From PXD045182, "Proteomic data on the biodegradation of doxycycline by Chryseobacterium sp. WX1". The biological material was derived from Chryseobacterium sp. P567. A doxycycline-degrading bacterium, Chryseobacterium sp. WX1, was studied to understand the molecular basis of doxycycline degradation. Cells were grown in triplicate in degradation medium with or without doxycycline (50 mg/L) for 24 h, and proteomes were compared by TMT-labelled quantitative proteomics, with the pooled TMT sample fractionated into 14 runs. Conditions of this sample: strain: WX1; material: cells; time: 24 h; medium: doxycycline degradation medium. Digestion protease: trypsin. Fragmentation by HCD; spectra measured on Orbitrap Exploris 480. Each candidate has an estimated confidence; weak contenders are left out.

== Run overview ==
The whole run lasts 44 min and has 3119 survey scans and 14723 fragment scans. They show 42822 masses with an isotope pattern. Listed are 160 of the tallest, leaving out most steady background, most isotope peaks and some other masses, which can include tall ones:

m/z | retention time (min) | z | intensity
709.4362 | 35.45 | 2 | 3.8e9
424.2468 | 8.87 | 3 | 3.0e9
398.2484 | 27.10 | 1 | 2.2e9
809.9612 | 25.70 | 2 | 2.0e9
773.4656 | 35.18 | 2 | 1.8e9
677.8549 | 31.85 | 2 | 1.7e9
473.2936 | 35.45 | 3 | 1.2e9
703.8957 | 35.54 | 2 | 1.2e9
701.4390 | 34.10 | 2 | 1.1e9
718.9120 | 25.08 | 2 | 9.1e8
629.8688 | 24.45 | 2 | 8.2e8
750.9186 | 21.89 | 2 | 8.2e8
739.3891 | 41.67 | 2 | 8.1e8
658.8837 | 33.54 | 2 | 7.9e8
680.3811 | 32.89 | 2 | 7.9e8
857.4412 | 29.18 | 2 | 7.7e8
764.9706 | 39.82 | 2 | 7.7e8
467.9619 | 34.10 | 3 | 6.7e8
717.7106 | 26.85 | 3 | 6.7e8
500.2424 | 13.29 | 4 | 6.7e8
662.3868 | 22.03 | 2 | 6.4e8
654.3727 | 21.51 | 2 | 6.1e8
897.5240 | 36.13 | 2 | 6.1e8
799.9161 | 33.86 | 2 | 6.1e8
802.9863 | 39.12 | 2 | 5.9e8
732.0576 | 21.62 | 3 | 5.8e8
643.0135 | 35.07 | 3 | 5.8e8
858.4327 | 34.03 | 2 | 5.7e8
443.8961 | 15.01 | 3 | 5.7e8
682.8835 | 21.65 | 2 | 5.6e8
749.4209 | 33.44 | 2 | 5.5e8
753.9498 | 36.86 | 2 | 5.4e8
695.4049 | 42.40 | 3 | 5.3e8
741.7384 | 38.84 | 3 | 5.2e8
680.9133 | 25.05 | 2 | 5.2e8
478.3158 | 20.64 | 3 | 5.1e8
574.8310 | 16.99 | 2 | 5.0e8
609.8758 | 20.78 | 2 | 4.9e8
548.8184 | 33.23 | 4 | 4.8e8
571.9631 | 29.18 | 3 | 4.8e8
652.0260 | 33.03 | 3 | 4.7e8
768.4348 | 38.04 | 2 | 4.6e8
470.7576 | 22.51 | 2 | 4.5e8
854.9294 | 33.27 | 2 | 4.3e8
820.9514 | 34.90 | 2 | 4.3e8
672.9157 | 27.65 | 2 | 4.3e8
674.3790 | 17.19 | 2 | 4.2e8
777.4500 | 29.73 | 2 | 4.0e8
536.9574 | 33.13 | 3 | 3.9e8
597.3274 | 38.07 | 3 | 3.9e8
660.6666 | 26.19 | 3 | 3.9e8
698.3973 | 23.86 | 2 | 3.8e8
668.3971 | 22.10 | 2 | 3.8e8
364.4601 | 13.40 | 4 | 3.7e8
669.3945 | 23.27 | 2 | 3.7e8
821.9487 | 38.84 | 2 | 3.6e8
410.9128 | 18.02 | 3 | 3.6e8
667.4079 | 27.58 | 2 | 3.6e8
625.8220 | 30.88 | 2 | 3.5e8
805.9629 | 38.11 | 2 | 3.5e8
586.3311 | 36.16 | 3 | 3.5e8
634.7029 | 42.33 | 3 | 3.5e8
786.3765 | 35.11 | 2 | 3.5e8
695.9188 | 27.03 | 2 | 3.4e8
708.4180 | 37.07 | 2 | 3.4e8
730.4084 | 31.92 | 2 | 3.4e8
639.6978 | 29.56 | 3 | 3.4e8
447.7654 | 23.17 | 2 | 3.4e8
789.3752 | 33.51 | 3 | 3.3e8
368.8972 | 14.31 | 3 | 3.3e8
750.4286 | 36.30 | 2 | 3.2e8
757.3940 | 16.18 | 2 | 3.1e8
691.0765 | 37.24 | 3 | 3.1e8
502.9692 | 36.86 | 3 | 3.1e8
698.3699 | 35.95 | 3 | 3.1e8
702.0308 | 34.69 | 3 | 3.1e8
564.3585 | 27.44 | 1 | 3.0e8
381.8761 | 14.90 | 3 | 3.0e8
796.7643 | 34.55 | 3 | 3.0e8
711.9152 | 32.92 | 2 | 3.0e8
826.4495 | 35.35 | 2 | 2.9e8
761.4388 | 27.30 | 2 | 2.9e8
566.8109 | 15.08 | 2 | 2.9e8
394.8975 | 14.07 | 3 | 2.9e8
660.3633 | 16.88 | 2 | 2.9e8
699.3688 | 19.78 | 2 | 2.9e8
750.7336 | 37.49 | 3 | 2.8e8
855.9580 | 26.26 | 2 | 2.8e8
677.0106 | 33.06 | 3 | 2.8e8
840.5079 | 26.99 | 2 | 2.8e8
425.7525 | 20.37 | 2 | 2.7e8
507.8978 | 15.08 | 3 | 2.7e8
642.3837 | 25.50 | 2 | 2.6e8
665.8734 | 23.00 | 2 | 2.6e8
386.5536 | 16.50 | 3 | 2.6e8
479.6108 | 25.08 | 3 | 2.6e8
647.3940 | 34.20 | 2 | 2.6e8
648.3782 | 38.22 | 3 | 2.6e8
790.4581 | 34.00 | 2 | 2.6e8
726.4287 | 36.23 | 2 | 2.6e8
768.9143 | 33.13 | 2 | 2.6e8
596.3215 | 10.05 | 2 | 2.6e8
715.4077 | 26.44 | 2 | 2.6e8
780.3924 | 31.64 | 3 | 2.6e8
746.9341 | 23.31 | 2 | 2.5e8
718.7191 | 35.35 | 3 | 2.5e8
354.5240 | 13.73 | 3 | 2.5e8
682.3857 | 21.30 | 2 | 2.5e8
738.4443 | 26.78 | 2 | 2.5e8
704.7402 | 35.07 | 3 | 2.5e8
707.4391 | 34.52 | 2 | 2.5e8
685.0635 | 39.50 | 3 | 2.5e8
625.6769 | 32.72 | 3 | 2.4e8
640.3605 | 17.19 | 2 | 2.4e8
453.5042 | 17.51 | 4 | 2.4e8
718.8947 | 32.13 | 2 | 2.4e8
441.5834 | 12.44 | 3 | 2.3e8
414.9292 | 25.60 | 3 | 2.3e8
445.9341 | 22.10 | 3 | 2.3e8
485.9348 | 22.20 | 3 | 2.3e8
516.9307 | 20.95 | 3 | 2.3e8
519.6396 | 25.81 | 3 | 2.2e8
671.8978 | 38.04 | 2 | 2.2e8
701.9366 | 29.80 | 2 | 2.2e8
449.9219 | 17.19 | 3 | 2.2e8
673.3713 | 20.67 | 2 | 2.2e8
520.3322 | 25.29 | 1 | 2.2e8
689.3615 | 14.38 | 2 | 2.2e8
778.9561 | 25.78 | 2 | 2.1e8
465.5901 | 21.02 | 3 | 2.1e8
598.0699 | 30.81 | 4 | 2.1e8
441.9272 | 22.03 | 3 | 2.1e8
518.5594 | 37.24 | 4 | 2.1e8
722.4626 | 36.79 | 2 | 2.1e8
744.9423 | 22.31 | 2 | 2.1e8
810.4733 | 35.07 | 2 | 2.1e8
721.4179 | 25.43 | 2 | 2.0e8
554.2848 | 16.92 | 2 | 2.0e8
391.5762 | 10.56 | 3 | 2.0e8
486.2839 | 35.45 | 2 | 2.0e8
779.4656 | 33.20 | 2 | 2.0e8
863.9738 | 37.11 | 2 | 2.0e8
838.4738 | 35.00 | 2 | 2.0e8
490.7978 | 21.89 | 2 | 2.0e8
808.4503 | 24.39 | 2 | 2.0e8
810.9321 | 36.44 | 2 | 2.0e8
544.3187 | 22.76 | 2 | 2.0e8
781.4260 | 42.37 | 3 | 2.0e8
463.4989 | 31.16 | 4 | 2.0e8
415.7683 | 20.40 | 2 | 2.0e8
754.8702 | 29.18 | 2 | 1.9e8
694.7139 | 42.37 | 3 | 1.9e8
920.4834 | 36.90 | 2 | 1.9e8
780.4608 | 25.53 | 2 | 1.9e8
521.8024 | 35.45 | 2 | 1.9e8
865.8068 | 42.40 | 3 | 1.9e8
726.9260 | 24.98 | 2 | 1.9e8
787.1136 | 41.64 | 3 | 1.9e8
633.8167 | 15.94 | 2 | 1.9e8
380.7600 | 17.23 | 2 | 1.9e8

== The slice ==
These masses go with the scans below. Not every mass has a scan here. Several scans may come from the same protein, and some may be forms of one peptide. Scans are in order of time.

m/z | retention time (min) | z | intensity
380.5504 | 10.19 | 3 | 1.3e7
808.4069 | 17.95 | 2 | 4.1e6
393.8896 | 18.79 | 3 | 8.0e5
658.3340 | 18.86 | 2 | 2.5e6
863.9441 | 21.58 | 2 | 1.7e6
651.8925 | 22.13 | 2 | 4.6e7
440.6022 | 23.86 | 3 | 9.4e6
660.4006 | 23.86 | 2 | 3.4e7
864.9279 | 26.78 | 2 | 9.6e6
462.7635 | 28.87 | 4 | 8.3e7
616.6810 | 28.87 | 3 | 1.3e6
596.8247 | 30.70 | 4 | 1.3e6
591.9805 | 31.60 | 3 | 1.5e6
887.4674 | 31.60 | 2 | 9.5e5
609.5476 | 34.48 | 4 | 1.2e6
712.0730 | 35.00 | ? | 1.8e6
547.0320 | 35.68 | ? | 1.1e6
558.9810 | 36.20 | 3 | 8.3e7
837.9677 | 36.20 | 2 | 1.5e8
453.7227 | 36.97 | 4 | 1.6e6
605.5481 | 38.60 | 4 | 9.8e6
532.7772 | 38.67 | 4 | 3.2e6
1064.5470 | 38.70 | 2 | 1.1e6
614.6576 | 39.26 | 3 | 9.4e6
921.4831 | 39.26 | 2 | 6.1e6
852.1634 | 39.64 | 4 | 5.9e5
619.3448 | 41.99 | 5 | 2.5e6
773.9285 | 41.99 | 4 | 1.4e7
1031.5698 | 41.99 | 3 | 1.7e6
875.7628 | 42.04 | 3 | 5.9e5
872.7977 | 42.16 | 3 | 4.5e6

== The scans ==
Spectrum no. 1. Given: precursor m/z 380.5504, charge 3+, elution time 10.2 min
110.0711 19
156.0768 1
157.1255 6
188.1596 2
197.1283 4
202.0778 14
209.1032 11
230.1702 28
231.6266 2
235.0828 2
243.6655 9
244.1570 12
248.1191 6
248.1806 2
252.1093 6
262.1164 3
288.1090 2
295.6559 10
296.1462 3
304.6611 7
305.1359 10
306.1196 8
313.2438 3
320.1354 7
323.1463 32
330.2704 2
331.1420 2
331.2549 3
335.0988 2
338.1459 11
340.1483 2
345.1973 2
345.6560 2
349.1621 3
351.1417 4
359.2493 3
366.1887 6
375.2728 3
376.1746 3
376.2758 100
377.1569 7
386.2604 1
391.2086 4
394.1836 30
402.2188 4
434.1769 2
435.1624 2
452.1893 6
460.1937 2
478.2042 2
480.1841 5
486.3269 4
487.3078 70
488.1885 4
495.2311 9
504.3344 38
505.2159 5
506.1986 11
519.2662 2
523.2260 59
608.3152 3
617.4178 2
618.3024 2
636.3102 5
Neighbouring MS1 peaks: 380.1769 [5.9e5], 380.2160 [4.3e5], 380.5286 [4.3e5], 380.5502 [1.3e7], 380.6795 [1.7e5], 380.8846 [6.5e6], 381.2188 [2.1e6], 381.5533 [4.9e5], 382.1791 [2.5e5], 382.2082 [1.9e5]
Explained peaks: {"H immonium": 110.0711, "int(HA)": 209.1032, "cleaved tag": 230.1702, "y2-NH3^2": 244.1570, "int(NH)": 252.1093, "b5^2": 262.1164, "b3-H2O": 305.1359, "b3-NH3": 306.1196, "int(HAE-H2O)": 320.1354, "b3": 323.1463, "int(HAE)": 338.1459, "y1-NH3": 359.2493, "a4": 366.1887, "b4-H2O": 376.1746, "y1": 376.2758, "b4-NH3": 377.1569, "b4": 394.1836, "int(NHAE)": 452.1893, "y2-H2O": 486.3269, "y2-NH3": 487.3078, "a5": 495.2311, "y2": 504.3344, "b5-H2O": 505.2159, "b5-NH3": 506.1986, "b5": 523.2260, "a6": 608.3152, "y3": 617.4178, "b6-H2O": 618.3024, "b6": 636.3102}
Candidate: ANHAEIQK(tmt) (high)
Protein: YicC family protein (EU348_06065, A0A411DK90, Chryseobacterium indologenes)

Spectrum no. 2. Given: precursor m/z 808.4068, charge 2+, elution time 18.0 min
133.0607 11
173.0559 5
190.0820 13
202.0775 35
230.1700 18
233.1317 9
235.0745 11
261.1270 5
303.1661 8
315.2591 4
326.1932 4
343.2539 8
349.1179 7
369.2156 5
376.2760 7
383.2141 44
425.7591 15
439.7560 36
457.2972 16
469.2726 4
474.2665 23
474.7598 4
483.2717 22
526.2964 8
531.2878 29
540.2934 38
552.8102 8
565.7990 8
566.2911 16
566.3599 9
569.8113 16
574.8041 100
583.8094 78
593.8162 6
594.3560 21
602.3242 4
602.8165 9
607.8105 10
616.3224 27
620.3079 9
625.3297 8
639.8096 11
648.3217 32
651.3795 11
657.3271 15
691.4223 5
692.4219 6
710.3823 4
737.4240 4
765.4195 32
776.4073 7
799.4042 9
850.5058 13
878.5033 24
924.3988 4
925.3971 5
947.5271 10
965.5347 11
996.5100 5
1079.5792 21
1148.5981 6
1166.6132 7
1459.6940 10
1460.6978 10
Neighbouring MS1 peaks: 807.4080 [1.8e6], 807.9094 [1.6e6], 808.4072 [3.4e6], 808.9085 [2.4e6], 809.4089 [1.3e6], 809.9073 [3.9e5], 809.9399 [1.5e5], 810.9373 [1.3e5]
Explained peaks: {"y1": 133.0607, "y2-NH3": 173.0559, "y2": 190.0820, "cleaved tag": 230.1700, "int(M(ox)I-CO)": 233.1317, "int(SM(ox))": 235.0745, "int(M(ox)I)": 261.1270, "y3": 303.1661, "a1": 315.2591, "b1": 343.2539, "int(NSM(ox))": 349.1179, "b6^2": 439.7560, "b2": 457.2972, "b7-H2O^2": 474.2665, "b7-NH3^2": 474.7598, "b7^2": 483.2717, "b8-H2O^2": 531.2878, "b8^2": 540.2934, "a3": 566.3599, "b9-H2O^2": 574.8041, "b9^2": 583.8094, "b3": 594.3560, "b10-H2O^2": 648.3217, "b4": 651.3795, "b10^2": 657.3271, "a5": 737.4240, "b5": 765.4195, "precursor-CH4SO^2": 776.4073, "precursor-H2O^2": 799.4042, "a6": 850.5058, "b6": 878.5033, "b7-H2O": 947.5271, "b7": 965.5347, "b8": 1079.5792, "b9-H2O": 1148.5981, "b9": 1166.6132}
Candidate: (tmt)-INHGNLSNSM(ox)IGN (high)
Protein: Nucleotidyltransferase (EU348_19880, A0A411DSG1, Chryseobacterium indologenes)

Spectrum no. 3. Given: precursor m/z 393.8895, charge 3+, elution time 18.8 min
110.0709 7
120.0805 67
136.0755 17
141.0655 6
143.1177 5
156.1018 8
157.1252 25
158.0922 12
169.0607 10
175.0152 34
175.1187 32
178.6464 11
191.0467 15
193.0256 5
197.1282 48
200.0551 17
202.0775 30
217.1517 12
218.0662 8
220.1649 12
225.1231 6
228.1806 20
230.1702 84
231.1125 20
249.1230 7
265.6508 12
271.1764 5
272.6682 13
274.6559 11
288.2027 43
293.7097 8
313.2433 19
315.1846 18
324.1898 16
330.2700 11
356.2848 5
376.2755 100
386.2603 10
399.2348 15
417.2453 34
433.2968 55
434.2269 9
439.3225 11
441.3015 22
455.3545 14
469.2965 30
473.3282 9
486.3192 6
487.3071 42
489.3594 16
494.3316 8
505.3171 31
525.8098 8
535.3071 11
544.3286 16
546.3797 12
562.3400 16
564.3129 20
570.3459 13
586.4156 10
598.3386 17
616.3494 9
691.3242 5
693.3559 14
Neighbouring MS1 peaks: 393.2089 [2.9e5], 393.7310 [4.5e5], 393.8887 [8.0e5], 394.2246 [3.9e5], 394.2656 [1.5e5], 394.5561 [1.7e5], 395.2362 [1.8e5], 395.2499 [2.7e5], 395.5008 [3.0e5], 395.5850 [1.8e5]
Explained peaks: {"F immonium": 120.0805, "y1-NH3": 158.0922, "y1": 175.1187, "cleaved tag": 230.1702, "y2-NH3": 271.1764, "y2": 288.2027, "y3-H2O": 399.2348, "y3": 417.2453, "b2-H2O": 469.2965, "b2": 487.3071, "y6^2": 525.8098, "y4": 564.3129, "b3-H2O": 598.3386, "b3": 616.3494, "y5": 693.3559}
Candidate: EK(tmt)EFEIR (high)
Protein: YicC family protein (EU348_06065, A0A411DK90, Chryseobacterium indologenes)

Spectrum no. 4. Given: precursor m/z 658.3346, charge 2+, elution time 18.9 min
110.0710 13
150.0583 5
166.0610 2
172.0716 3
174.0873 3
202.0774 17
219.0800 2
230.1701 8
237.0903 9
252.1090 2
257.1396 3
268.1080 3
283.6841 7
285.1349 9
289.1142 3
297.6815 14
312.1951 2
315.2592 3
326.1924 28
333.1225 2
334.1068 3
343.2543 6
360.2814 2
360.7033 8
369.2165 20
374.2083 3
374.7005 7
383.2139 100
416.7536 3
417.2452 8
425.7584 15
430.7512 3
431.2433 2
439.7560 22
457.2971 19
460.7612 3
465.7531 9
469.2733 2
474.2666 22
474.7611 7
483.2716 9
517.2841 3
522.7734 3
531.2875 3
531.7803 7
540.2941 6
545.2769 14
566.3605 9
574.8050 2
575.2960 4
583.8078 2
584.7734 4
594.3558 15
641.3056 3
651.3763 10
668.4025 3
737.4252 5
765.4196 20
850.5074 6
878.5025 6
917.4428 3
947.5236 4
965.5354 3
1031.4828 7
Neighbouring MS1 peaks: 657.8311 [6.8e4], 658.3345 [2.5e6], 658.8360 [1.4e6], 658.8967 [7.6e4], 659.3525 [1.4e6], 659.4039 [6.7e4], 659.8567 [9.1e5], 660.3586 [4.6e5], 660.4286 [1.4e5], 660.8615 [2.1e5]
Compared with scan 2, this peptide measures about 300.14 Da lighter. Recurring here: scan 2's b4, b5, b6, b6^2, b7, b7^2, b8^2 and b9^2.
Explained peaks: {"H immonium": 110.0710, "y1": 150.0583, "int(GN)": 172.0716, "y2-H2O": 219.0800, "cleaved tag": 230.1701, "y2": 237.0903, "int(NH)": 252.1090, "int(SNS)": 289.1142, "a1": 315.2592, "y3-H2O": 333.1225, "y3-NH3": 334.1068, "b1": 343.2543, "b5-H2O^2": 374.2083, "b5-NH3^2": 374.7005, "b5^2": 383.2139, "b6-H2O^2": 430.7512, "b6-NH3^2": 431.2433, "b6^2": 439.7560, "b2": 457.2971, "b7-H2O^2": 474.2666, "b7-NH3^2": 474.7611, "b7^2": 483.2716, "b8-H2O^2": 531.2875, "b8-NH3^2": 531.7803, "b8^2": 540.2941, "a3": 566.3605, "b9-H2O^2": 574.8050, "b9-NH3^2": 575.2960, "b9^2": 583.8078, "b3": 594.3558, "b4": 651.3763, "a5": 737.4252, "b5": 765.4196, "a6": 850.5074, "b6": 878.5025, "b7-H2O": 947.5236, "b7": 965.5354}
Candidate: (tmt)-INHGNLSNSM (high)
Protein: Nucleotidyltransferase (EU348_19880, A0A411DSG1, Chryseobacterium indologenes)

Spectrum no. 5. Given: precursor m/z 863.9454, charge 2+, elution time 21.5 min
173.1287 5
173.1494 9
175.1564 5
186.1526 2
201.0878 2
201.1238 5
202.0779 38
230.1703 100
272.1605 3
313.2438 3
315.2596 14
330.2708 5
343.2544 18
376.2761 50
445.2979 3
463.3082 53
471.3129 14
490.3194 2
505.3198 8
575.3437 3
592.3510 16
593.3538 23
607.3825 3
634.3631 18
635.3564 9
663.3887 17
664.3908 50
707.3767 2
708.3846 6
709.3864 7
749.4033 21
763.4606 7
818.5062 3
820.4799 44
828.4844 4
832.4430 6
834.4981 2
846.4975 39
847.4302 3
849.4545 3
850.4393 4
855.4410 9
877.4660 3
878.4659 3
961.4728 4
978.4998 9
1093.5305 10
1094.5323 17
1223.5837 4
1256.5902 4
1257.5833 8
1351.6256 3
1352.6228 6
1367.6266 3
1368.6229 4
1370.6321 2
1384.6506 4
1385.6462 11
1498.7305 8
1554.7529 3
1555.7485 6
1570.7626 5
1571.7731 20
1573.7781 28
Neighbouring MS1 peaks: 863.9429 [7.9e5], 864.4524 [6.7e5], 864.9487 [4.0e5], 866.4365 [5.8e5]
Explained peaks: {"cleaved tag": 230.1703, "a1": 315.2596, "b1": 343.2544, "y1": 376.2761, "b2": 471.3129, "y2": 505.3198, "y3": 634.3631, "b4": 749.4033, "y5": 850.4393, "precursor-NH3^2": 855.4410, "b5": 877.4660, "b5 isotope": 878.4659, "b6-NH3": 961.4728, "b6": 978.4998, "b7": 1093.5305, "y8": 1256.5902, "b9": 1351.6256, "y9-NH3": 1367.6266, "y9-NH3 isotope": 1368.6229, "y9": 1384.6506}
Candidate: (tmt)-IQYDQTDEEK(tmt) (high)
Protein: Erythromycin biosynthesis protein CIII-like C-terminal domain-containing protein (EU348_06900, A0A411DKM4, Chryseobacterium indologenes)

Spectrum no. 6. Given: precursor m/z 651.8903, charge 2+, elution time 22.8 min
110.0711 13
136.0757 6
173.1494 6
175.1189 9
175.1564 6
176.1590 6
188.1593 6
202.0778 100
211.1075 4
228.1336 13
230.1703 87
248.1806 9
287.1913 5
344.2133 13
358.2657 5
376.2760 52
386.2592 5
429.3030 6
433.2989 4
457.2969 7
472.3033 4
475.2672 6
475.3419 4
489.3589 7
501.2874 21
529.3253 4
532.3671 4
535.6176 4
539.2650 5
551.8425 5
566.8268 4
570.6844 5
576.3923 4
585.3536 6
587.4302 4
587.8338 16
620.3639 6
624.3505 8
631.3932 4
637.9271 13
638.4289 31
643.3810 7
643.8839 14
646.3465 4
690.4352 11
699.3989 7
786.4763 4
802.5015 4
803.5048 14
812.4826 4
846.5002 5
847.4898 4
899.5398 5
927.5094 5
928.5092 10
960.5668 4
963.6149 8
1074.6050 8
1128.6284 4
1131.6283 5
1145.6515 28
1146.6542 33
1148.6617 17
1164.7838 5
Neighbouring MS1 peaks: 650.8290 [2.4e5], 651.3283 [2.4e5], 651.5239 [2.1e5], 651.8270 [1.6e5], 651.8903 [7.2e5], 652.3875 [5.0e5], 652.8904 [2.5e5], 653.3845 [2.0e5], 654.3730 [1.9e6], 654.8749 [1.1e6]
Explained peaks: {"cleaved tag": 230.1703, "b1": 344.2133, "y1-H2O": 358.2657, "y1": 376.2760, "a2": 429.3030, "b2": 457.2969, "b3": 585.3536, "precursor-NH3^2": 643.3810, "b4": 699.3989, "b5": 812.4826, "b6": 927.5094}
Candidate: (tmt)-NIQNIDK(tmt) (medium); else (tmt)-NLQNLDK(tmt) (very low)
Protein: YicC family protein (EU348_06065, A0A411DK90, Chryseobacterium indologenes)

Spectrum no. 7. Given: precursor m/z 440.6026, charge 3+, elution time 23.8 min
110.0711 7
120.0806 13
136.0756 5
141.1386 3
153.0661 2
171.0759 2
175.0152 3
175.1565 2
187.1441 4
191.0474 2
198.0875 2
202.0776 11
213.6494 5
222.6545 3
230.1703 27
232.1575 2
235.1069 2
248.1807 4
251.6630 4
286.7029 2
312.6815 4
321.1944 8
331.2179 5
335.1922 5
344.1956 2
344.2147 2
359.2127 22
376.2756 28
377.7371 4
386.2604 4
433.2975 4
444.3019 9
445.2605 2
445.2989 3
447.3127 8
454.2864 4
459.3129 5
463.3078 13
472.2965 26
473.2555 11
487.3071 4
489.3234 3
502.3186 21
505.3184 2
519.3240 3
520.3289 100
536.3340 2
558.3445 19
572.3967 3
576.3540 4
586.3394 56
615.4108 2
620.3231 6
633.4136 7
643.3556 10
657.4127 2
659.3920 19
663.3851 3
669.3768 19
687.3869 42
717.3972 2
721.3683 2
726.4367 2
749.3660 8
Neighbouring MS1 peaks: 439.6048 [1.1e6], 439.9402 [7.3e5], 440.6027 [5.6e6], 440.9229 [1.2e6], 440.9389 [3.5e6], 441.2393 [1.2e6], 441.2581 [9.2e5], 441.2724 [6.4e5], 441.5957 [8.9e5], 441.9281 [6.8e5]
Explained peaks: {"cleaved tag": 230.1703, "y2^2": 232.1575, "y3-H2O^2": 251.6630, "a1": 331.2179, "b1": 359.2127, "y1": 376.2756, "a2": 444.3019, "y2-H2O": 445.2989, "b2-H2O": 454.2864, "y2": 463.3078, "b2": 472.2965, "y3-H2O": 502.3186, "y3": 520.3289, "a3": 558.3445, "b3": 586.3394, "y4": 633.4136, "a4": 659.3920, "b4-H2O": 669.3768, "b4": 687.3869}
Candidate: (tmt)-EINTLGSK(tmt) (high)
Protein: YicC family protein (EU348_06065, A0A411DK90, Chryseobacterium indologenes)

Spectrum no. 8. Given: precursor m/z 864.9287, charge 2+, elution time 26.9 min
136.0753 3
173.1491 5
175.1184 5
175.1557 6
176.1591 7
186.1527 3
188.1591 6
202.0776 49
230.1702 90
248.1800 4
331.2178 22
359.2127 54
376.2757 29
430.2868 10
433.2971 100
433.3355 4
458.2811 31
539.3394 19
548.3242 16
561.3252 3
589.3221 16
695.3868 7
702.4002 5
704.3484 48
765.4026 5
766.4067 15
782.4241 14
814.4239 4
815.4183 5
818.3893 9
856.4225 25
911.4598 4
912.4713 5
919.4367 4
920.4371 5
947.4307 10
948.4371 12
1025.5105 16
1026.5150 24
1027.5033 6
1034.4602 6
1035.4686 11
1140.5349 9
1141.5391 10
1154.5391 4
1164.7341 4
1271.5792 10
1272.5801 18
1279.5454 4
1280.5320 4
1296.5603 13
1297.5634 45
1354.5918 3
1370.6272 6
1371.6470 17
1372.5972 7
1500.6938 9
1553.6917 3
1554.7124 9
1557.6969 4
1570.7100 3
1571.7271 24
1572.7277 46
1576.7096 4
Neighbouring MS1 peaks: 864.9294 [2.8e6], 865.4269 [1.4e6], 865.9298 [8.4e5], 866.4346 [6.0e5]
Explained peaks: {"cleaved tag": 230.1702, "a1": 331.2178, "b1": 359.2127, "y1": 376.2757, "a2": 430.2868, "y2": 433.2971, "b2": 458.2811, "y3": 548.3242, "a3": 561.3252, "b3": 589.3221, "y4": 695.3868, "b4": 704.3484, "y5-NH3": 765.4026, "y5": 782.4241, "b5": 818.3893, "precursor-NH3^2": 856.4225, "y6": 911.4598, "y6 isotope": 912.4713, "a6": 919.4367, "b6": 947.4307, "b6 isotope": 948.4371, "y7": 1025.5105, "b7": 1034.4602, "y8": 1140.5349, "y8 isotope": 1141.5391, "y9": 1271.5792, "b9-NH3": 1279.5454, "b9": 1296.5603}
Candidate: (tmt)-EVMDNESFN(deam)GK(tmt) (high)
Protein: YicC family protein (EU348_06065, A0A411DK90, Chryseobacterium indologenes)

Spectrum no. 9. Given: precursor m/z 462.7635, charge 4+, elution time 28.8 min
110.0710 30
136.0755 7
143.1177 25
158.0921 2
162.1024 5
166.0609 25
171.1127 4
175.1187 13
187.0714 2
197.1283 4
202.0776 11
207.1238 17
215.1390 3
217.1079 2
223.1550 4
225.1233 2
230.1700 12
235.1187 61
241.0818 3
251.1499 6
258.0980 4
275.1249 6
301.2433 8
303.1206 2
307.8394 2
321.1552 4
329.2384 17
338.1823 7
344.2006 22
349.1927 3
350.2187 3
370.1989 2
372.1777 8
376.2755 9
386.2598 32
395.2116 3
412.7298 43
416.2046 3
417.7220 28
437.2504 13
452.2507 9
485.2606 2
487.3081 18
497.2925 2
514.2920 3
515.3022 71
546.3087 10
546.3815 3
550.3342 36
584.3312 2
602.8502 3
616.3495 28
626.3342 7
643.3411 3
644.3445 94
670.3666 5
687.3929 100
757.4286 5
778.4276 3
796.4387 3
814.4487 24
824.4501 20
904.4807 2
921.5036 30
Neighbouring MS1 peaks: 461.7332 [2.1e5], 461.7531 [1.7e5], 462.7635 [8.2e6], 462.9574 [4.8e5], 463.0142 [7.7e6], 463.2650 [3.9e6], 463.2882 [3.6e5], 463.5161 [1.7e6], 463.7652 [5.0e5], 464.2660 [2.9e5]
Explained peaks: {"H immonium": 110.0710, "Y immonium": 136.0755, "int(LG-CO)": 143.1177, "y1-NH3": 158.0921, "int(LG)": 171.1127, "y1": 175.1187, "int(GE)": 187.0714, "int(PH-CO)": 207.1238, "int(HL-CO)": 223.1550, "cleaved tag": 230.1700, "int(PH)": 235.1187, "int(HL)": 251.1499, "int(HH)": 275.1249, "a1": 301.2433, "y7^3": 307.8394, "y2-NH3": 321.1552, "b1": 329.2384, "y2": 338.1823, "y5^2": 344.2006, "int(HLV)": 350.2187, "int(EEL)": 372.1777, "b2": 386.2598, "y6^2": 412.7298, "y3": 437.2504, "int(IPHH)": 485.2606, "a3": 487.3081, "b3-H2O": 497.2925, "b3": 515.3022, "y9^2": 546.3087, "y4": 550.3342, "int(PHHLV)": 584.3312, "y10^2": 602.8502, "a4": 616.3495, "b4-H2O": 626.3342, "b4": 644.3445, "y5-NH3": 670.3666, "y5": 687.3929, "b5": 757.4286, "b6-H2O": 796.4387, "b6": 814.4487, "y6": 824.4501, "y7-NH3": 904.4807, "y7": 921.5036}
Candidate: (tmt)-VGEELGIPHHLVYR (high)
Protein: GMP synthase [glutamine-hydrolyzing] (guaA, A0A1Z3VYQ0, Chryseobacterium indologenes)

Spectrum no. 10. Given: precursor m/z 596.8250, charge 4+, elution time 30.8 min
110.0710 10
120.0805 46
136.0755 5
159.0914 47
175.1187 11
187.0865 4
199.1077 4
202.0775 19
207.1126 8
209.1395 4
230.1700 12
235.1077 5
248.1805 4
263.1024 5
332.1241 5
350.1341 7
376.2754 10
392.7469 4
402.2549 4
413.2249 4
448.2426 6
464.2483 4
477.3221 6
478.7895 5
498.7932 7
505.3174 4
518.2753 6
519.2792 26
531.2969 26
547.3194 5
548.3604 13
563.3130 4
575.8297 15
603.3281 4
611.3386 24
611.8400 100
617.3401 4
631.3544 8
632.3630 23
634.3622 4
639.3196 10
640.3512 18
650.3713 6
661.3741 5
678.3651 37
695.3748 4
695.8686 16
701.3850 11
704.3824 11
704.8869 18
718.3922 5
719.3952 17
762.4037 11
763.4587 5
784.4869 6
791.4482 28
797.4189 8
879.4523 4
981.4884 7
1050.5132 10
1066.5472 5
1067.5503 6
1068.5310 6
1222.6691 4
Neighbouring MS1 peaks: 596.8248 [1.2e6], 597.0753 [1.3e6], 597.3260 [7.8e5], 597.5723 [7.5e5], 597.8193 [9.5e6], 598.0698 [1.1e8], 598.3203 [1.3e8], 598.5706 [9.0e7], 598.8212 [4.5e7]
Explained peaks: {"H immonium": 110.0710, "F immonium": 120.0805, "W immonium": 159.0914, "cleaved tag": 230.1700, "y1": 376.2754, "b2": 402.2549, "y2": 477.3221, "b3": 531.2969, "y3": 548.3604, "y8^2": 575.8297, "y9-H2O^2": 631.3544, "y9^2": 640.3512, "a4": 650.3713, "b4": 678.3651, "y10-H2O^2": 695.3748, "b9^2": 695.8686, "y10^2": 704.3824, "y10^2 isotope": 704.8869, "a5": 763.4587, "b5": 791.4482, "y11^2": 797.4189}
Candidate: (tmt)-TAEFLWQERHTAHATK(tmt) (medium)

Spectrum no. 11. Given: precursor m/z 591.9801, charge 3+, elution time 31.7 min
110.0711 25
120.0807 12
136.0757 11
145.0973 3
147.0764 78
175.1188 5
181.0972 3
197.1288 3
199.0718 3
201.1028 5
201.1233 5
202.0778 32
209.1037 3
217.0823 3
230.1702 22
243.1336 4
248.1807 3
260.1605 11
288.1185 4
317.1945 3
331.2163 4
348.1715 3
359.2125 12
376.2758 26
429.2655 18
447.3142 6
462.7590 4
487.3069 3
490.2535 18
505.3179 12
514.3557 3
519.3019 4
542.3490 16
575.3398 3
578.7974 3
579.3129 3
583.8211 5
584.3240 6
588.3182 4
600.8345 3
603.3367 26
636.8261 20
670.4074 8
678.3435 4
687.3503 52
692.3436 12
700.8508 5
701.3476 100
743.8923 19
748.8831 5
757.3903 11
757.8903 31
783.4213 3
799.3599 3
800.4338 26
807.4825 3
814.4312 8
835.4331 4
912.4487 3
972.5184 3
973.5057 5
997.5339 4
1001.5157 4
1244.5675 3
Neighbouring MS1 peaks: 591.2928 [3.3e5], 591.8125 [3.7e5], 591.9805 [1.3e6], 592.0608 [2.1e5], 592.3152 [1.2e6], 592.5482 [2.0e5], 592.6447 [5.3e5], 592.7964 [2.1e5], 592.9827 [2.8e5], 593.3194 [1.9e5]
Explained peaks: {"y1": 147.0764, "cleaved tag": 230.1702, "y2-NH3": 243.1336, "y2": 260.1605, "a1": 331.2163, "b1": 359.2125, "b2": 490.2535, "a3": 575.3398, "b8^2": 579.3129, "b3": 603.3367, "b9^2": 636.8261, "b10-H2O^2": 692.3436, "b10^2": 701.3476, "b11-H2O^2": 748.8831, "b11^2": 757.8903, "b5-H2O": 783.4213, "b12^2": 814.4312, "b7": 1001.5157}
Candidate: (tmt)-EMLPTAERDEILQ (high)
Protein: Acyl-ACP--UDP-N-acetylglucosamine O-acyltransferase (lpxA, A0A1N7QN67, Chryseobacterium gambrini)

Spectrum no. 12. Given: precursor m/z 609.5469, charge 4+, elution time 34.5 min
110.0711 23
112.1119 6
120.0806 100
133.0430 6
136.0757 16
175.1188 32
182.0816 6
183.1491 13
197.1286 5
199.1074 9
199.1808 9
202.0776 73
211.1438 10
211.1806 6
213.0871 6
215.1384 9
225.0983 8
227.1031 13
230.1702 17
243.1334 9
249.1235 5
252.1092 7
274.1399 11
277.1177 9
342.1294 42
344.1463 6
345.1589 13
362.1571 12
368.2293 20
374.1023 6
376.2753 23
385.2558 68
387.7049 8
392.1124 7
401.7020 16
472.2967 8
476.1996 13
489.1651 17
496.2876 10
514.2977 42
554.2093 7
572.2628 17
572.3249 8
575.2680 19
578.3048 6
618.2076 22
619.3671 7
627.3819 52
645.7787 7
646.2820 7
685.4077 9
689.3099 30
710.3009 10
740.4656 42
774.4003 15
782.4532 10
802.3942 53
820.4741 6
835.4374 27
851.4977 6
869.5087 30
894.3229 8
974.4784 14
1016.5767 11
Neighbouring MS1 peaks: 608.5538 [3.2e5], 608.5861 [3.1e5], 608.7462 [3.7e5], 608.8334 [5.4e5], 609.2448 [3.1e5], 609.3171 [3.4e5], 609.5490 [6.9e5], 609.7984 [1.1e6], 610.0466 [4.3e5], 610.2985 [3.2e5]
Explained peaks: {"H immonium": 110.0711, "F immonium": 120.0806, "y1": 175.1188, "int(LP-CO)": 183.1491, "int(PE-CO)": 199.1074, "int(LP)": 211.1438, "int(EL-CO)": 215.1384, "b2": 225.0983, "int(PE)": 227.1031, "int(EL)": 243.1334, "int(EF-CO)": 249.1235, "int(HN)": 252.1092, "int(EF)": 277.1177, "int(PED)": 342.1294, "b3-H2O": 344.1463, "b7^2": 345.1589, "b3": 362.1571, "y3-NH3": 368.2293, "int(EDM(ox)-H2O)": 374.1023, "y3": 385.2558, "int(EDM(ox))": 392.1124, "b8^2": 401.7020, "b4": 476.1996, "int(PEDM(ox))": 489.1651, "y4-H2O": 496.2876, "y4": 514.2977, "b11^2": 572.2628, "b5": 575.2680, "int(PEDM(ox)E)": 618.2076, "y5": 627.3819, "b12^2": 645.7787, "b12^2 isotope": 646.2820, "b7": 689.3099, "b13^2": 710.3009, "y6": 740.4656, "a8": 774.4003, "b8": 802.3942, "y7-H2O": 851.4977, "y7": 869.5087, "y8": 1016.5767}
Candidate: SHHNVGGLPEDM(ox)EFELLEPLR (high)
Protein: GMP synthase [glutamine-hydrolyzing] (guaA, A0A1Z3VYQ0, Chryseobacterium indologenes)

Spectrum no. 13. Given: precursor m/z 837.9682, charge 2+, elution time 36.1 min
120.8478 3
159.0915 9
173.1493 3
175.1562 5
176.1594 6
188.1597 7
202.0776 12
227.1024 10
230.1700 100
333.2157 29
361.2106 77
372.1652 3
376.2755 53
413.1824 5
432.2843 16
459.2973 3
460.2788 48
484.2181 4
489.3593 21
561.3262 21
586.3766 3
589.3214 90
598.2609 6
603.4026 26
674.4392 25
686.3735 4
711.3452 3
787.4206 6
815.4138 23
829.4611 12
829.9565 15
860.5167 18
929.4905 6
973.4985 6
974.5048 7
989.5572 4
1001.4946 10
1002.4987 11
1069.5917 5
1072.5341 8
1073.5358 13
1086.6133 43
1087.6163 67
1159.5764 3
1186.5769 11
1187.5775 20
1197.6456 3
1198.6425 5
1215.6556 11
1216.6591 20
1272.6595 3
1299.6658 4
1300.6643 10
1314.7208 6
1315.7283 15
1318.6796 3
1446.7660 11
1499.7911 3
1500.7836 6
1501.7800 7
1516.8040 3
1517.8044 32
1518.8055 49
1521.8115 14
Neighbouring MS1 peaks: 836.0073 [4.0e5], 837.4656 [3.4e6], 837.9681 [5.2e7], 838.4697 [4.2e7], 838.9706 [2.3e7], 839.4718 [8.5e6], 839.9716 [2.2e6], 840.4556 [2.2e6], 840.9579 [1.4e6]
Explained peaks: {"W immonium": 159.0915, "int(EP)": 227.1024, "cleaved tag": 230.1700, "a1": 333.2157, "b1": 361.2106, "int(WAN)": 372.1652, "y1": 376.2755, "int(PEW)": 413.1824, "a2": 432.2843, "b2": 460.2788, "int(PEWA)": 484.2181, "y2": 489.3593, "a3": 561.3262, "y3-NH3": 586.3766, "b3": 589.3214, "int(PEWAN)": 598.2609, "y3": 603.4026, "y4": 674.4392, "b4": 686.3735, "int(PEWANI)": 711.3452, "a5": 787.4206, "b5": 815.4138, "precursor-NH3^2": 829.4611, "precursor-NH3^2 isotope": 829.9565, "y5": 860.5167, "a6": 973.4985, "a6 isotope": 974.5048, "y6": 989.5572, "b6": 1001.4946, "b6 isotope": 1002.4987, "y7-NH3": 1069.5917, "b7": 1072.5341, "y7": 1086.6133, "b8": 1186.5769, "y8-H2O": 1197.6456, "y8": 1215.6556, "b9": 1299.6658, "y9": 1314.7208}
Candidate: (tmt)-MVEPEWANIK(tmt) (high)
Protein: Fe-S cluster assembly protein SufB (sufB, A0A411DRQ0, Chryseobacterium indologenes)

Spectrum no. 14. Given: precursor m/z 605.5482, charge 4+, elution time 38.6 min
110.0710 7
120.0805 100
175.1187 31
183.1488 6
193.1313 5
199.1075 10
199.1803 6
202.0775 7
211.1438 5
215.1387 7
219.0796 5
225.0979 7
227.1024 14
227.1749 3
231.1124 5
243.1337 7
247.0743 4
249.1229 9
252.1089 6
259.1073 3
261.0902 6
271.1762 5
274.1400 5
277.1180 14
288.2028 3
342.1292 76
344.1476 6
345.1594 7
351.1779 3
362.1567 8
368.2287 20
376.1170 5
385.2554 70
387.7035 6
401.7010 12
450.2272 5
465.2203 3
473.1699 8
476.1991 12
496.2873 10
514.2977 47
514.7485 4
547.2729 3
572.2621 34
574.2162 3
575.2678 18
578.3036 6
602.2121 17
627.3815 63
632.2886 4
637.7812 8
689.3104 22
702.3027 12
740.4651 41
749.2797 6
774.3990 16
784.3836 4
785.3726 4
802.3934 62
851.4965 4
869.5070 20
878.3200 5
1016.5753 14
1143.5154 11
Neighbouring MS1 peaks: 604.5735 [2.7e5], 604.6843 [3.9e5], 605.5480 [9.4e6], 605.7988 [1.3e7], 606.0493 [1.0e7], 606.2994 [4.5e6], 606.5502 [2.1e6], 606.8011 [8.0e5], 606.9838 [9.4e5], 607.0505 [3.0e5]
Compared with scan 12, this peptide measures about 15.99 Da lighter. The peaks in common include scan 12's b11^2, y1, y3, y4, y5, y6, y7 and y8. Shifted by that mass, divided by the ion's charge: that scan's b12^2 to 637.7812, b13^2 to 702.3027.
Explained peaks: {"H immonium": 110.0710, "F immonium": 120.0805, "y1": 175.1187, "int(LP-CO)": 183.1488, "y3^2": 193.1313, "int(PE-CO)": 199.1075, "int(LL-CO)": 199.1803, "int(LP)": 211.1438, "int(EL-CO)": 215.1387, "int(DM-CO)": 219.0796, "b2": 225.0979, "int(PE)": 227.1024, "int(LL)": 227.1749, "int(EL)": 243.1337, "int(DM)": 247.0743, "int(EF-CO)": 249.1229, "int(HN)": 252.1089, "int(EF-H2O)": 259.1073, "int(ME)": 261.0902, "y2-NH3": 271.1762, "int(EF)": 277.1180, "y2": 288.2028, "int(PED)": 342.1292, "b3-H2O": 344.1476, "b7^2": 345.1594, "int(HNV)": 351.1779, "b3": 362.1567, "y3-NH3": 368.2287, "int(EDM)": 376.1170, "y3": 385.2554, "b8^2": 401.7010, "b9^2": 450.2272, "int(PEDM)": 473.1699, "b4": 476.1991, "y4-H2O": 496.2873, "y4": 514.2977, "b10^2": 514.7485, "a5": 547.2729, "b11^2": 572.2621, "b5": 575.2678, "int(PEDME)": 602.2121, "y5": 627.3815, "b6": 632.2886, "b12^2": 637.7812, "b7": 689.3104, "b13^2": 702.3027, "y6": 740.4651, "int(PEDMEF)": 749.2797, "a8": 774.3990, "b8-H2O": 784.3836, "b8-NH3": 785.3726, "b8": 802.3934, "y7-H2O": 851.4965, "y7": 869.5070, "y8": 1016.5753, "b11": 1143.5154}
Candidate: SHHNVGGLPEDMEFELLEPLR (high)
Protein: GMP synthase [glutamine-hydrolyzing] (guaA, A0A1Z3VYQ0, Chryseobacterium indologenes)

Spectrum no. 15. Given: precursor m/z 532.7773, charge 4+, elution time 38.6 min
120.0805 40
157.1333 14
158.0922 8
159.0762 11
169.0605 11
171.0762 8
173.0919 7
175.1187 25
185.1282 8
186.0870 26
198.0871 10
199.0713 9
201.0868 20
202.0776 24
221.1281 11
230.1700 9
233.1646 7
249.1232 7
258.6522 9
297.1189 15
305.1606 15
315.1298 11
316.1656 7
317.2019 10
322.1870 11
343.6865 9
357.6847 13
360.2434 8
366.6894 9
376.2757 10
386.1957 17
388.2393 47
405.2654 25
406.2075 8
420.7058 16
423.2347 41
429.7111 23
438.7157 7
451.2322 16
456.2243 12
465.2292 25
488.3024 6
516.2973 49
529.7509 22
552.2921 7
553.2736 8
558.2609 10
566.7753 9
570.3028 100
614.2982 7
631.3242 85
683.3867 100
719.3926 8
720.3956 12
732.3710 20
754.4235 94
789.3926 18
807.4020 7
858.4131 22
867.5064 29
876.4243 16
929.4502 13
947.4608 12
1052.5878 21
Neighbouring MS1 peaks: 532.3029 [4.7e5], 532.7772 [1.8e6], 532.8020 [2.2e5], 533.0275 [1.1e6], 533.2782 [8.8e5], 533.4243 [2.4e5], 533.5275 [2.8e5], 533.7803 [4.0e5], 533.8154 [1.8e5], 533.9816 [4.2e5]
Explained peaks: {"F immonium": 120.0805, "int(IA-CO)": 157.1333, "y1-NH3": 158.0922, "int(TG)": 159.0762, "int(AE-CO)": 173.0919, "y1": 175.1187, "int(IA)": 185.1282, "int(GQ)": 186.0870, "int(AE)": 201.0868, "int(FT-CO)": 221.1281, "cleaved tag": 230.1700, "int(FT)": 249.1232, "y2-NH3": 305.1606, "int(AQD)": 315.1298, "b1": 317.2019, "y2": 322.1870, "a2": 360.2434, "b2": 388.2393, "y3-NH3": 406.2075, "y3": 423.2347, "a3": 488.3024, "b3": 516.2973, "y4-H2O": 552.2921, "y4-NH3": 553.2736, "y4": 570.3028, "b4-NH3": 614.2982, "b4": 631.3242, "y5": 683.3867, "b5": 732.3710, "y6": 754.4235, "b6": 789.3926, "b7-H2O": 858.4131, "y7": 867.5064, "b7": 876.4243, "b8-H2O": 929.4502, "b8": 947.4608, "y9": 1052.5878}
Candidate: (tmt)-SAQDTGSAEGQIALFTFR (high)
Protein: Small ribosomal subunit protein uS15 (rpsO, A0A411DQR4, Chryseobacterium indologenes)

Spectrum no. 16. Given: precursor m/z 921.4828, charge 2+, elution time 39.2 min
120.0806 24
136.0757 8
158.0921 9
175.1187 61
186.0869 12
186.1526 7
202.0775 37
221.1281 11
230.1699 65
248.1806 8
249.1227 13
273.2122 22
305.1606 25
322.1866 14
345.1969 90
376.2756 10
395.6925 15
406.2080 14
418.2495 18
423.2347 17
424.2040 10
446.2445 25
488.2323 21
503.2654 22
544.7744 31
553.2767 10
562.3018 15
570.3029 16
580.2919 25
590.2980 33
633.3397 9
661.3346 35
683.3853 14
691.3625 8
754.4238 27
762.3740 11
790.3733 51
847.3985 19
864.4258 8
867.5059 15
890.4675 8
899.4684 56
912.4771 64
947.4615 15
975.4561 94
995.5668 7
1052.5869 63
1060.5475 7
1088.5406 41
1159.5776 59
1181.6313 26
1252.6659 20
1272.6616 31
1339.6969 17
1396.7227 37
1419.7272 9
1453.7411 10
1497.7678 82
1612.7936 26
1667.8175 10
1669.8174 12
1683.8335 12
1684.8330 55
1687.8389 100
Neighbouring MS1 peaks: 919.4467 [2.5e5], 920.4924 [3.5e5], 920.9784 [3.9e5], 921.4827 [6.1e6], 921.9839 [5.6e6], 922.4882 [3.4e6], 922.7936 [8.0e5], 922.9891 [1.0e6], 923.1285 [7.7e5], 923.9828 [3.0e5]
Against scan 15, the neutral mass is about 286.13 Da lighter. Shared peaks include scan 15's y1, y2, y3, y4, y5, y6, y7 and y9. Shifted by that mass: that scan's b4 to 345.1969 (b1 here), b5 to 446.2445 (b2 here), b6 to 503.2654 (b3 here), b7 to 590.2980 (b4 here), b8 to 661.3346 (b5 here).
Explained peaks: {"F immonium": 120.0806, "y1-NH3": 158.0921, "y1": 175.1187, "int(GQ)": 186.0869, "int(FT-CO)": 221.1281, "cleaved tag": 230.1699, "int(FT)": 249.1227, "y2-NH3": 305.1606, "y2": 322.1866, "b1": 345.1969, "y3-NH3": 406.2080, "a2": 418.2495, "y3": 423.2347, "b2": 446.2445, "b3": 503.2654, "y4-NH3": 553.2767, "a4": 562.3018, "y4": 570.3029, "b4": 590.2980, "a5": 633.3397, "b5": 661.3346, "y5": 683.3853, "y6": 754.4238, "b6": 790.3733, "b7": 847.3985, "y7": 867.5059, "precursor-H2O^2": 912.4771, "a8": 947.4615, "b8": 975.4561, "y8": 995.5668, "y9": 1052.5869, "a9": 1060.5475, "b9": 1088.5406, "b10": 1159.5776, "y10": 1181.6313, "y11": 1252.6659, "b11": 1272.6616, "y12": 1339.6969, "y13": 1396.7227, "b12": 1419.7272, "y14": 1497.7678}
Candidate: (tmt)-DTGSAEGQIALFTFR (high)
Protein: Small ribosomal subunit protein uS15 (rpsO, A0A411DQR4, Chryseobacterium indologenes)

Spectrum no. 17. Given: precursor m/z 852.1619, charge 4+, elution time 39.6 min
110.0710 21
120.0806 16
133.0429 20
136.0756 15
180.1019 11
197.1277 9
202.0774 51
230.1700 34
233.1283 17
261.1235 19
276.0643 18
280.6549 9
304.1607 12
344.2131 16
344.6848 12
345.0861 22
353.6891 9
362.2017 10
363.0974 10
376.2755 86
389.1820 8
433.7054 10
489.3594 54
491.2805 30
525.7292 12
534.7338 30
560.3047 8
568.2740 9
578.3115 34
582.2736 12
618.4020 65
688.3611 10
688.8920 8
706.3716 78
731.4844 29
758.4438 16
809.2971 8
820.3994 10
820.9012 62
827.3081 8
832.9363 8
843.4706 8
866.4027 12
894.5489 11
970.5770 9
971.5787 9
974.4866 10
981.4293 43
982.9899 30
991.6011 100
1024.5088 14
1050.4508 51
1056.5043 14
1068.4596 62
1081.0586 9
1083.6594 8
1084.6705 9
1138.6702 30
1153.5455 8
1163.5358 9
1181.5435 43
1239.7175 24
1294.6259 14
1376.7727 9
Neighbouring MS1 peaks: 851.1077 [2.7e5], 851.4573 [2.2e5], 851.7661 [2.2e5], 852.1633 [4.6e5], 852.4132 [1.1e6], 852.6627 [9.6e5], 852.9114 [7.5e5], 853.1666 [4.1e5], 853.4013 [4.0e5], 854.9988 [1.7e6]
Explained peaks: {"H immonium": 110.0710, "F immonium": 120.0806, "C(cam) immonium": 133.0429, "Y immonium": 136.0756, "cleaved tag": 230.1700, "int(PY-CO)": 233.1283, "int(PY)": 261.1235, "int(C(cam)D)": 276.0643, "b1": 344.2131, "int(C(cam)DS-H2O)": 345.0861, "int(C(cam)DS)": 363.0974, "y1": 376.2755, "y2": 489.3594, "b2": 491.2805, "b3-H2O": 560.3047, "b3": 578.3115, "y3": 618.4020, "b4-H2O": 688.3611, "y9^2": 688.8920, "b4": 706.3716, "y4": 731.4844, "y12^2": 832.9363, "b5": 866.4027, "y5": 894.5489, "b6": 981.4293, "y15^2": 982.9899, "y6": 991.6011, "y16-CH4SO^2": 1024.5088, "b7-H2O": 1050.4508, "y16^2": 1056.5043, "b7": 1068.4596, "y7": 1138.6702, "a8": 1153.5455, "b8-H2O": 1163.5358, "b8": 1181.5435, "y8": 1239.7175, "b9": 1294.6259, "y9": 1376.7727}
Candidate: (tmt)-NFSQC(cam)DSLLM(ox)GNEC(cam)GAHTFPYIEIK(tmt) (high)
Protein: Fe-S cluster assembly protein SufB (sufB, A0A411DRQ0, Chryseobacterium indologenes)

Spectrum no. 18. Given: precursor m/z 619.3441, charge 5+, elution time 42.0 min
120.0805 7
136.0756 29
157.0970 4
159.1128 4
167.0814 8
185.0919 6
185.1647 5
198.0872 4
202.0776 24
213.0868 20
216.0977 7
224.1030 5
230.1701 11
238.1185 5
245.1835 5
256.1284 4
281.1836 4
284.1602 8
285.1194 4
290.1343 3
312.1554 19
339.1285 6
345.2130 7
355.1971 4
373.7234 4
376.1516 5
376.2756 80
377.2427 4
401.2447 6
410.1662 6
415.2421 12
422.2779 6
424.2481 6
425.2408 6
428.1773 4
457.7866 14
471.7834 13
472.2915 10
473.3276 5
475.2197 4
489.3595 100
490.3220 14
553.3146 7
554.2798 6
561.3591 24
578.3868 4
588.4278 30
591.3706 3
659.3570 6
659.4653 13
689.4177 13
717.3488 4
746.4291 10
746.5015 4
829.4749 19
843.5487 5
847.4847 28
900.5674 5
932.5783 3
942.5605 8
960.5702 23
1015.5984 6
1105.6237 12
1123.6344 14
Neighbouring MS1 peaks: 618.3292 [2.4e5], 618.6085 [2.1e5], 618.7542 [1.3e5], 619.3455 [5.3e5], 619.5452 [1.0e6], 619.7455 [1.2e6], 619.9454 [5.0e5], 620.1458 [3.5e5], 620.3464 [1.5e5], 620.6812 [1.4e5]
Explained peaks: {"F immonium": 120.0805, "Y immonium": 136.0756, "int(PS-CO)": 157.0970, "int(PS-H2O)": 167.0814, "int(PS)": 185.0919, "int(SQ-H2O)": 198.0872, "int(PD)": 213.0868, "int(SQ)": 216.0977, "cleaved tag": 230.1701, "int(PSA-H2O)": 238.1185, "y2^2": 245.1835, "int(PSA)": 256.1284, "int(PDV)": 312.1554, "int(PSAV)": 355.1971, "int(YPD)": 376.1516, "y1": 376.2756, "b1": 377.2427, "y6^2": 422.2779, "int(PDVI)": 425.2408, "int(YPDV)": 475.2197, "y2": 489.3595, "b2": 490.3220, "int(PDVIE)": 554.2798, "b3": 561.3591, "y3": 588.4278, "y4": 659.4653, "b4": 689.4177, "y5": 746.5015, "b6-H2O": 829.4749, "y6": 843.5487, "b6": 847.4847, "y7": 900.5674, "a7": 932.5783, "b7-H2O": 942.5605, "b7": 960.5702, "y8": 1015.5984, "b8-H2O": 1105.6237, "b8": 1123.6344}
Candidate: (tmt)-FLAQGTIYPDVIESQSVN(deam)GPSAVIK(tmt) (high)
Protein: GMP synthase [glutamine-hydrolyzing] (guaA, A0A1Z3VYQ0, Chryseobacterium indologenes)

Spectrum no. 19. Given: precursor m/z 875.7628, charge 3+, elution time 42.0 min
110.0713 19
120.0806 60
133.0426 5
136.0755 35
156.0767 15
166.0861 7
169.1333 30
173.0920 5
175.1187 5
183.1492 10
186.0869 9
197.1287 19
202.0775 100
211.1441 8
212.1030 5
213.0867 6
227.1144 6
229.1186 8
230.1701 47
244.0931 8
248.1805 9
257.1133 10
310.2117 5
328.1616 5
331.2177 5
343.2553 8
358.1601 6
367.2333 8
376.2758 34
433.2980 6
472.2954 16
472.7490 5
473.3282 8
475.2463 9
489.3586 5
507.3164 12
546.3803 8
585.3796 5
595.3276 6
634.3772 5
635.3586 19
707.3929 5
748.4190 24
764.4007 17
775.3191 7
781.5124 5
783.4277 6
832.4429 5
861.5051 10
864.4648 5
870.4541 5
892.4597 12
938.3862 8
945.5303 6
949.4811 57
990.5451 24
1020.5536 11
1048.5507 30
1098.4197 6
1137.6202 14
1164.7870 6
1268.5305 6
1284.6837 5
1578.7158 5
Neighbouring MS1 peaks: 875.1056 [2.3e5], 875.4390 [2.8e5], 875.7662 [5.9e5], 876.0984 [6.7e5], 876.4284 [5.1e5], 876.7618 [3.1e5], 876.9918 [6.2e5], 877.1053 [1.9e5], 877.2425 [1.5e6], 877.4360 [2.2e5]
Explained peaks: {"H immonium": 110.0713, "C(cam) immonium": 133.0426, "Y immonium": 136.0755, "y1": 156.0767, "y2": 227.1144, "cleaved tag": 230.1701, "int(PVL)": 310.2117, "y3": 328.1616, "a1": 331.2177, "int(PVLG)": 367.2333, "b2": 472.2954, "b3": 635.3586, "b4": 764.4007, "y7": 775.3191, "a5": 864.4648, "b5": 892.4597, "y8": 938.3862, "b6": 949.4811, "a7": 1020.5536, "b7": 1048.5507, "y9": 1098.4197, "y11": 1268.5305}
Candidate: (tmt)-ELYEQGVPVLGIC(cam)YGMQMTAH (high)
Protein: GMP synthase [glutamine-hydrolyzing] (guaA, A0A1Z3VYQ0, Chryseobacterium indologenes)

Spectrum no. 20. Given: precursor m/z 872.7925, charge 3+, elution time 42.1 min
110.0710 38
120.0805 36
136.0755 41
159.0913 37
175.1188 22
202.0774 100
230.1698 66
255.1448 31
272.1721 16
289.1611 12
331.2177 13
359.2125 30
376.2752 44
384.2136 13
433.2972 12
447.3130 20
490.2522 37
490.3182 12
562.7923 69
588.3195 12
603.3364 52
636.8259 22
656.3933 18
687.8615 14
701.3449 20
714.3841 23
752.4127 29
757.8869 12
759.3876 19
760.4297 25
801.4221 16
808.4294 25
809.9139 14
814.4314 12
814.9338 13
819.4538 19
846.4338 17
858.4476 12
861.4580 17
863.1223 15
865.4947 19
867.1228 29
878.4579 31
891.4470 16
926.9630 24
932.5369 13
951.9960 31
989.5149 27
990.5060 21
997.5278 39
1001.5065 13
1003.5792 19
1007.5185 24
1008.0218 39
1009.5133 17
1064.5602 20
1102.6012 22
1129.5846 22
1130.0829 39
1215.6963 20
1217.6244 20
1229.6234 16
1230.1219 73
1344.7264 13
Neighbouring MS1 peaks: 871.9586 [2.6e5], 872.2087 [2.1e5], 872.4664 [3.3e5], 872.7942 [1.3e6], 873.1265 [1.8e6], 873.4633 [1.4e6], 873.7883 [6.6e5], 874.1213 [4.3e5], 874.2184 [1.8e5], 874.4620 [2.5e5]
Compared with scan 11, the neutral mass is about 842.44 Da heavier. Shared peaks include that scan's b1, b2, b3, b7, b9^2, b10^2, b11^2 and b12^2. Shifted by that mass: that scan's y1 to 989.5149 (y8 here), y2 to 1102.6012 (y9 here).
Explained peaks: {"F immonium": 120.0805, "y1": 175.1188, "cleaved tag": 230.1698, "y2-NH3": 255.1448, "y2": 272.1721, "a1": 331.2177, "b1": 359.2125, "b2": 490.2522, "b3": 603.3364, "b9^2": 636.8259, "b10^2": 701.3449, "y6": 714.3841, "b11^2": 757.8869, "y13^2": 808.4294, "b12^2": 814.4314, "b12^2 isotope": 814.9338, "y7": 861.4580, "precursor-NH3^3": 867.1228, "b13^2": 878.4579, "b14^2": 951.9960, "y8": 989.5149, "b7": 1001.5065, "y17^2": 1007.5185, "y17^2 isotope": 1008.0218, "y9": 1102.6012, "b17^2": 1129.5846, "b17^2 isotope": 1130.0829, "y10": 1215.6963, "y11": 1344.7264}
Candidate: (tmt)-EMLPTAERDEILQFIQNSPR (high)
Protein: Acyl-ACP--UDP-N-acetylglucosamine O-acyltransferase (lpxA, A0A1N7QN67, Chryseobacterium gambrini)

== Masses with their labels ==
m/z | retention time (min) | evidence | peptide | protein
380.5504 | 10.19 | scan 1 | ANHAEIQK(tmt) | YicC family protein (A0A411DK90)
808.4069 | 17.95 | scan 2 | (tmt)-INHGNLSNSM(ox)IGN | Nucleotidyltransferase (A0A411DSG1)
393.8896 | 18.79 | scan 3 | EK(tmt)EFEIR | YicC family protein (A0A411DK90)
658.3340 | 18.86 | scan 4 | (tmt)-INHGNLSNSM | Nucleotidyltransferase (A0A411DSG1)
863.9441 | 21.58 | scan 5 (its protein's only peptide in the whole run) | (tmt)-IQYDQTDEEK(tmt) | Erythromycin biosynthesis protein CIII-like C-terminal domain-containing protein (A0A411DKM4) (rests on one peptide)
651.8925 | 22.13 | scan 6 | (tmt)-NIQNIDK(tmt) (I or L uncertain) | YicC family protein (A0A411DK90)
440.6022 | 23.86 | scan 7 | (tmt)-EINTLGSK(tmt) | YicC family protein (A0A411DK90)
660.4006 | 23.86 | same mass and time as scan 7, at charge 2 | (tmt)-EINTLGSK(tmt) | YicC family protein (A0A411DK90)
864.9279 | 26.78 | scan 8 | (tmt)-EVMDNESFN(deam)GK(tmt) | YicC family protein (A0A411DK90)
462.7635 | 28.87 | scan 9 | (tmt)-VGEELGIPHHLVYR | guaA
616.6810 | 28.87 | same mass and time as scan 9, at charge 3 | (tmt)-VGEELGIPHHLVYR | guaA
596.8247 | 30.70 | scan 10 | (tmt)-TAEFLWQERHTAHATK(tmt) (uncertain) | -
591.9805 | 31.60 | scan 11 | (tmt)-EMLPTAERDEILQ | lpxA
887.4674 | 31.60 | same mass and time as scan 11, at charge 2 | (tmt)-EMLPTAERDEILQ | lpxA
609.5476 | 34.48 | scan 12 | SHHNVGGLPEDM(ox)EFELLEPLR | guaA
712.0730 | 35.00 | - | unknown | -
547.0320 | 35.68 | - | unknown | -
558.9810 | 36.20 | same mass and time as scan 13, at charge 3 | (tmt)-MVEPEWANIK(tmt) | sufB
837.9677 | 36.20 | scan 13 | (tmt)-MVEPEWANIK(tmt) | sufB
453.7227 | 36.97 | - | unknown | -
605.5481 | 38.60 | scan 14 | SHHNVGGLPEDMEFELLEPLR | guaA
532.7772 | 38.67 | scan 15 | (tmt)-SAQDTGSAEGQIALFTFR | rpsO
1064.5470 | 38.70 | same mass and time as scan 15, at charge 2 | (tmt)-SAQDTGSAEGQIALFTFR | rpsO
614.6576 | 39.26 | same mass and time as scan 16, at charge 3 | (tmt)-DTGSAEGQIALFTFR | rpsO
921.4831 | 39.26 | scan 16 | (tmt)-DTGSAEGQIALFTFR | rpsO
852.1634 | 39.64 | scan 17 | (tmt)-NFSQC(cam)DSLLM(ox)GNEC(cam)GAHTFPYIEIK(tmt) | sufB
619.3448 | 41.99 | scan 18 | (tmt)-FLAQGTIYPDVIESQSVN(deam)GPSAVIK(tmt) | guaA
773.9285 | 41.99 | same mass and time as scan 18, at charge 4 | (tmt)-FLAQGTIYPDVIESQSVN(deam)GPSAVIK(tmt) | guaA
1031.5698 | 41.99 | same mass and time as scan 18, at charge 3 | (tmt)-FLAQGTIYPDVIESQSVN(deam)GPSAVIK(tmt) | guaA
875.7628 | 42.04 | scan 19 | (tmt)-ELYEQGVPVLGIC(cam)YGMQMTAH | guaA
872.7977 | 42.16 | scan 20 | (tmt)-EMLPTAERDEILQFIQNSPR | lpxA

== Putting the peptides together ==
- Scans 1, 3, 6, 7 and 8: 5 peptides of YicC family protein (EU348_06065, A0A411DK90, Chryseobacterium indologenes). These scans cover residues 44-50, 158-164, 228-238 and 250-265 of its 285 residues.
- Scans 2 and 4: 2 peptides of Nucleotidyltransferase (EU348_19880, A0A411DSG1, Chryseobacterium indologenes). These scans cover residues 302-314 of its 338 residues.
- Scans 9, 12, 14, 18 and 19: 4 peptides of GMP synthase [glutamine-hydrolyzing] (guaA, A0A1Z3VYQ0, Chryseobacterium indologenes). These scans cover residues 69-89, 316-361 and 371-384 of its 509 residues.
- Scans 11 and 20: 2 peptides of Acyl-ACP--UDP-N-acetylglucosamine O-acyltransferase (lpxA, A0A1N7QN67, Chryseobacterium gambrini). These scans cover residues 232-251 of its 264 residues.
- Scans 13 and 17: 2 peptides of Fe-S cluster assembly protein SufB (sufB, A0A411DRQ0, Chryseobacterium indologenes). These scans cover residues 67-76 and 388-412 of its 482 residues.
- Scans 15 and 16: 2 peptides of Small ribosomal subunit protein uS15 (rpsO, A0A411DQR4, Chryseobacterium indologenes). These scans cover residues 18-35 of its 89 residues.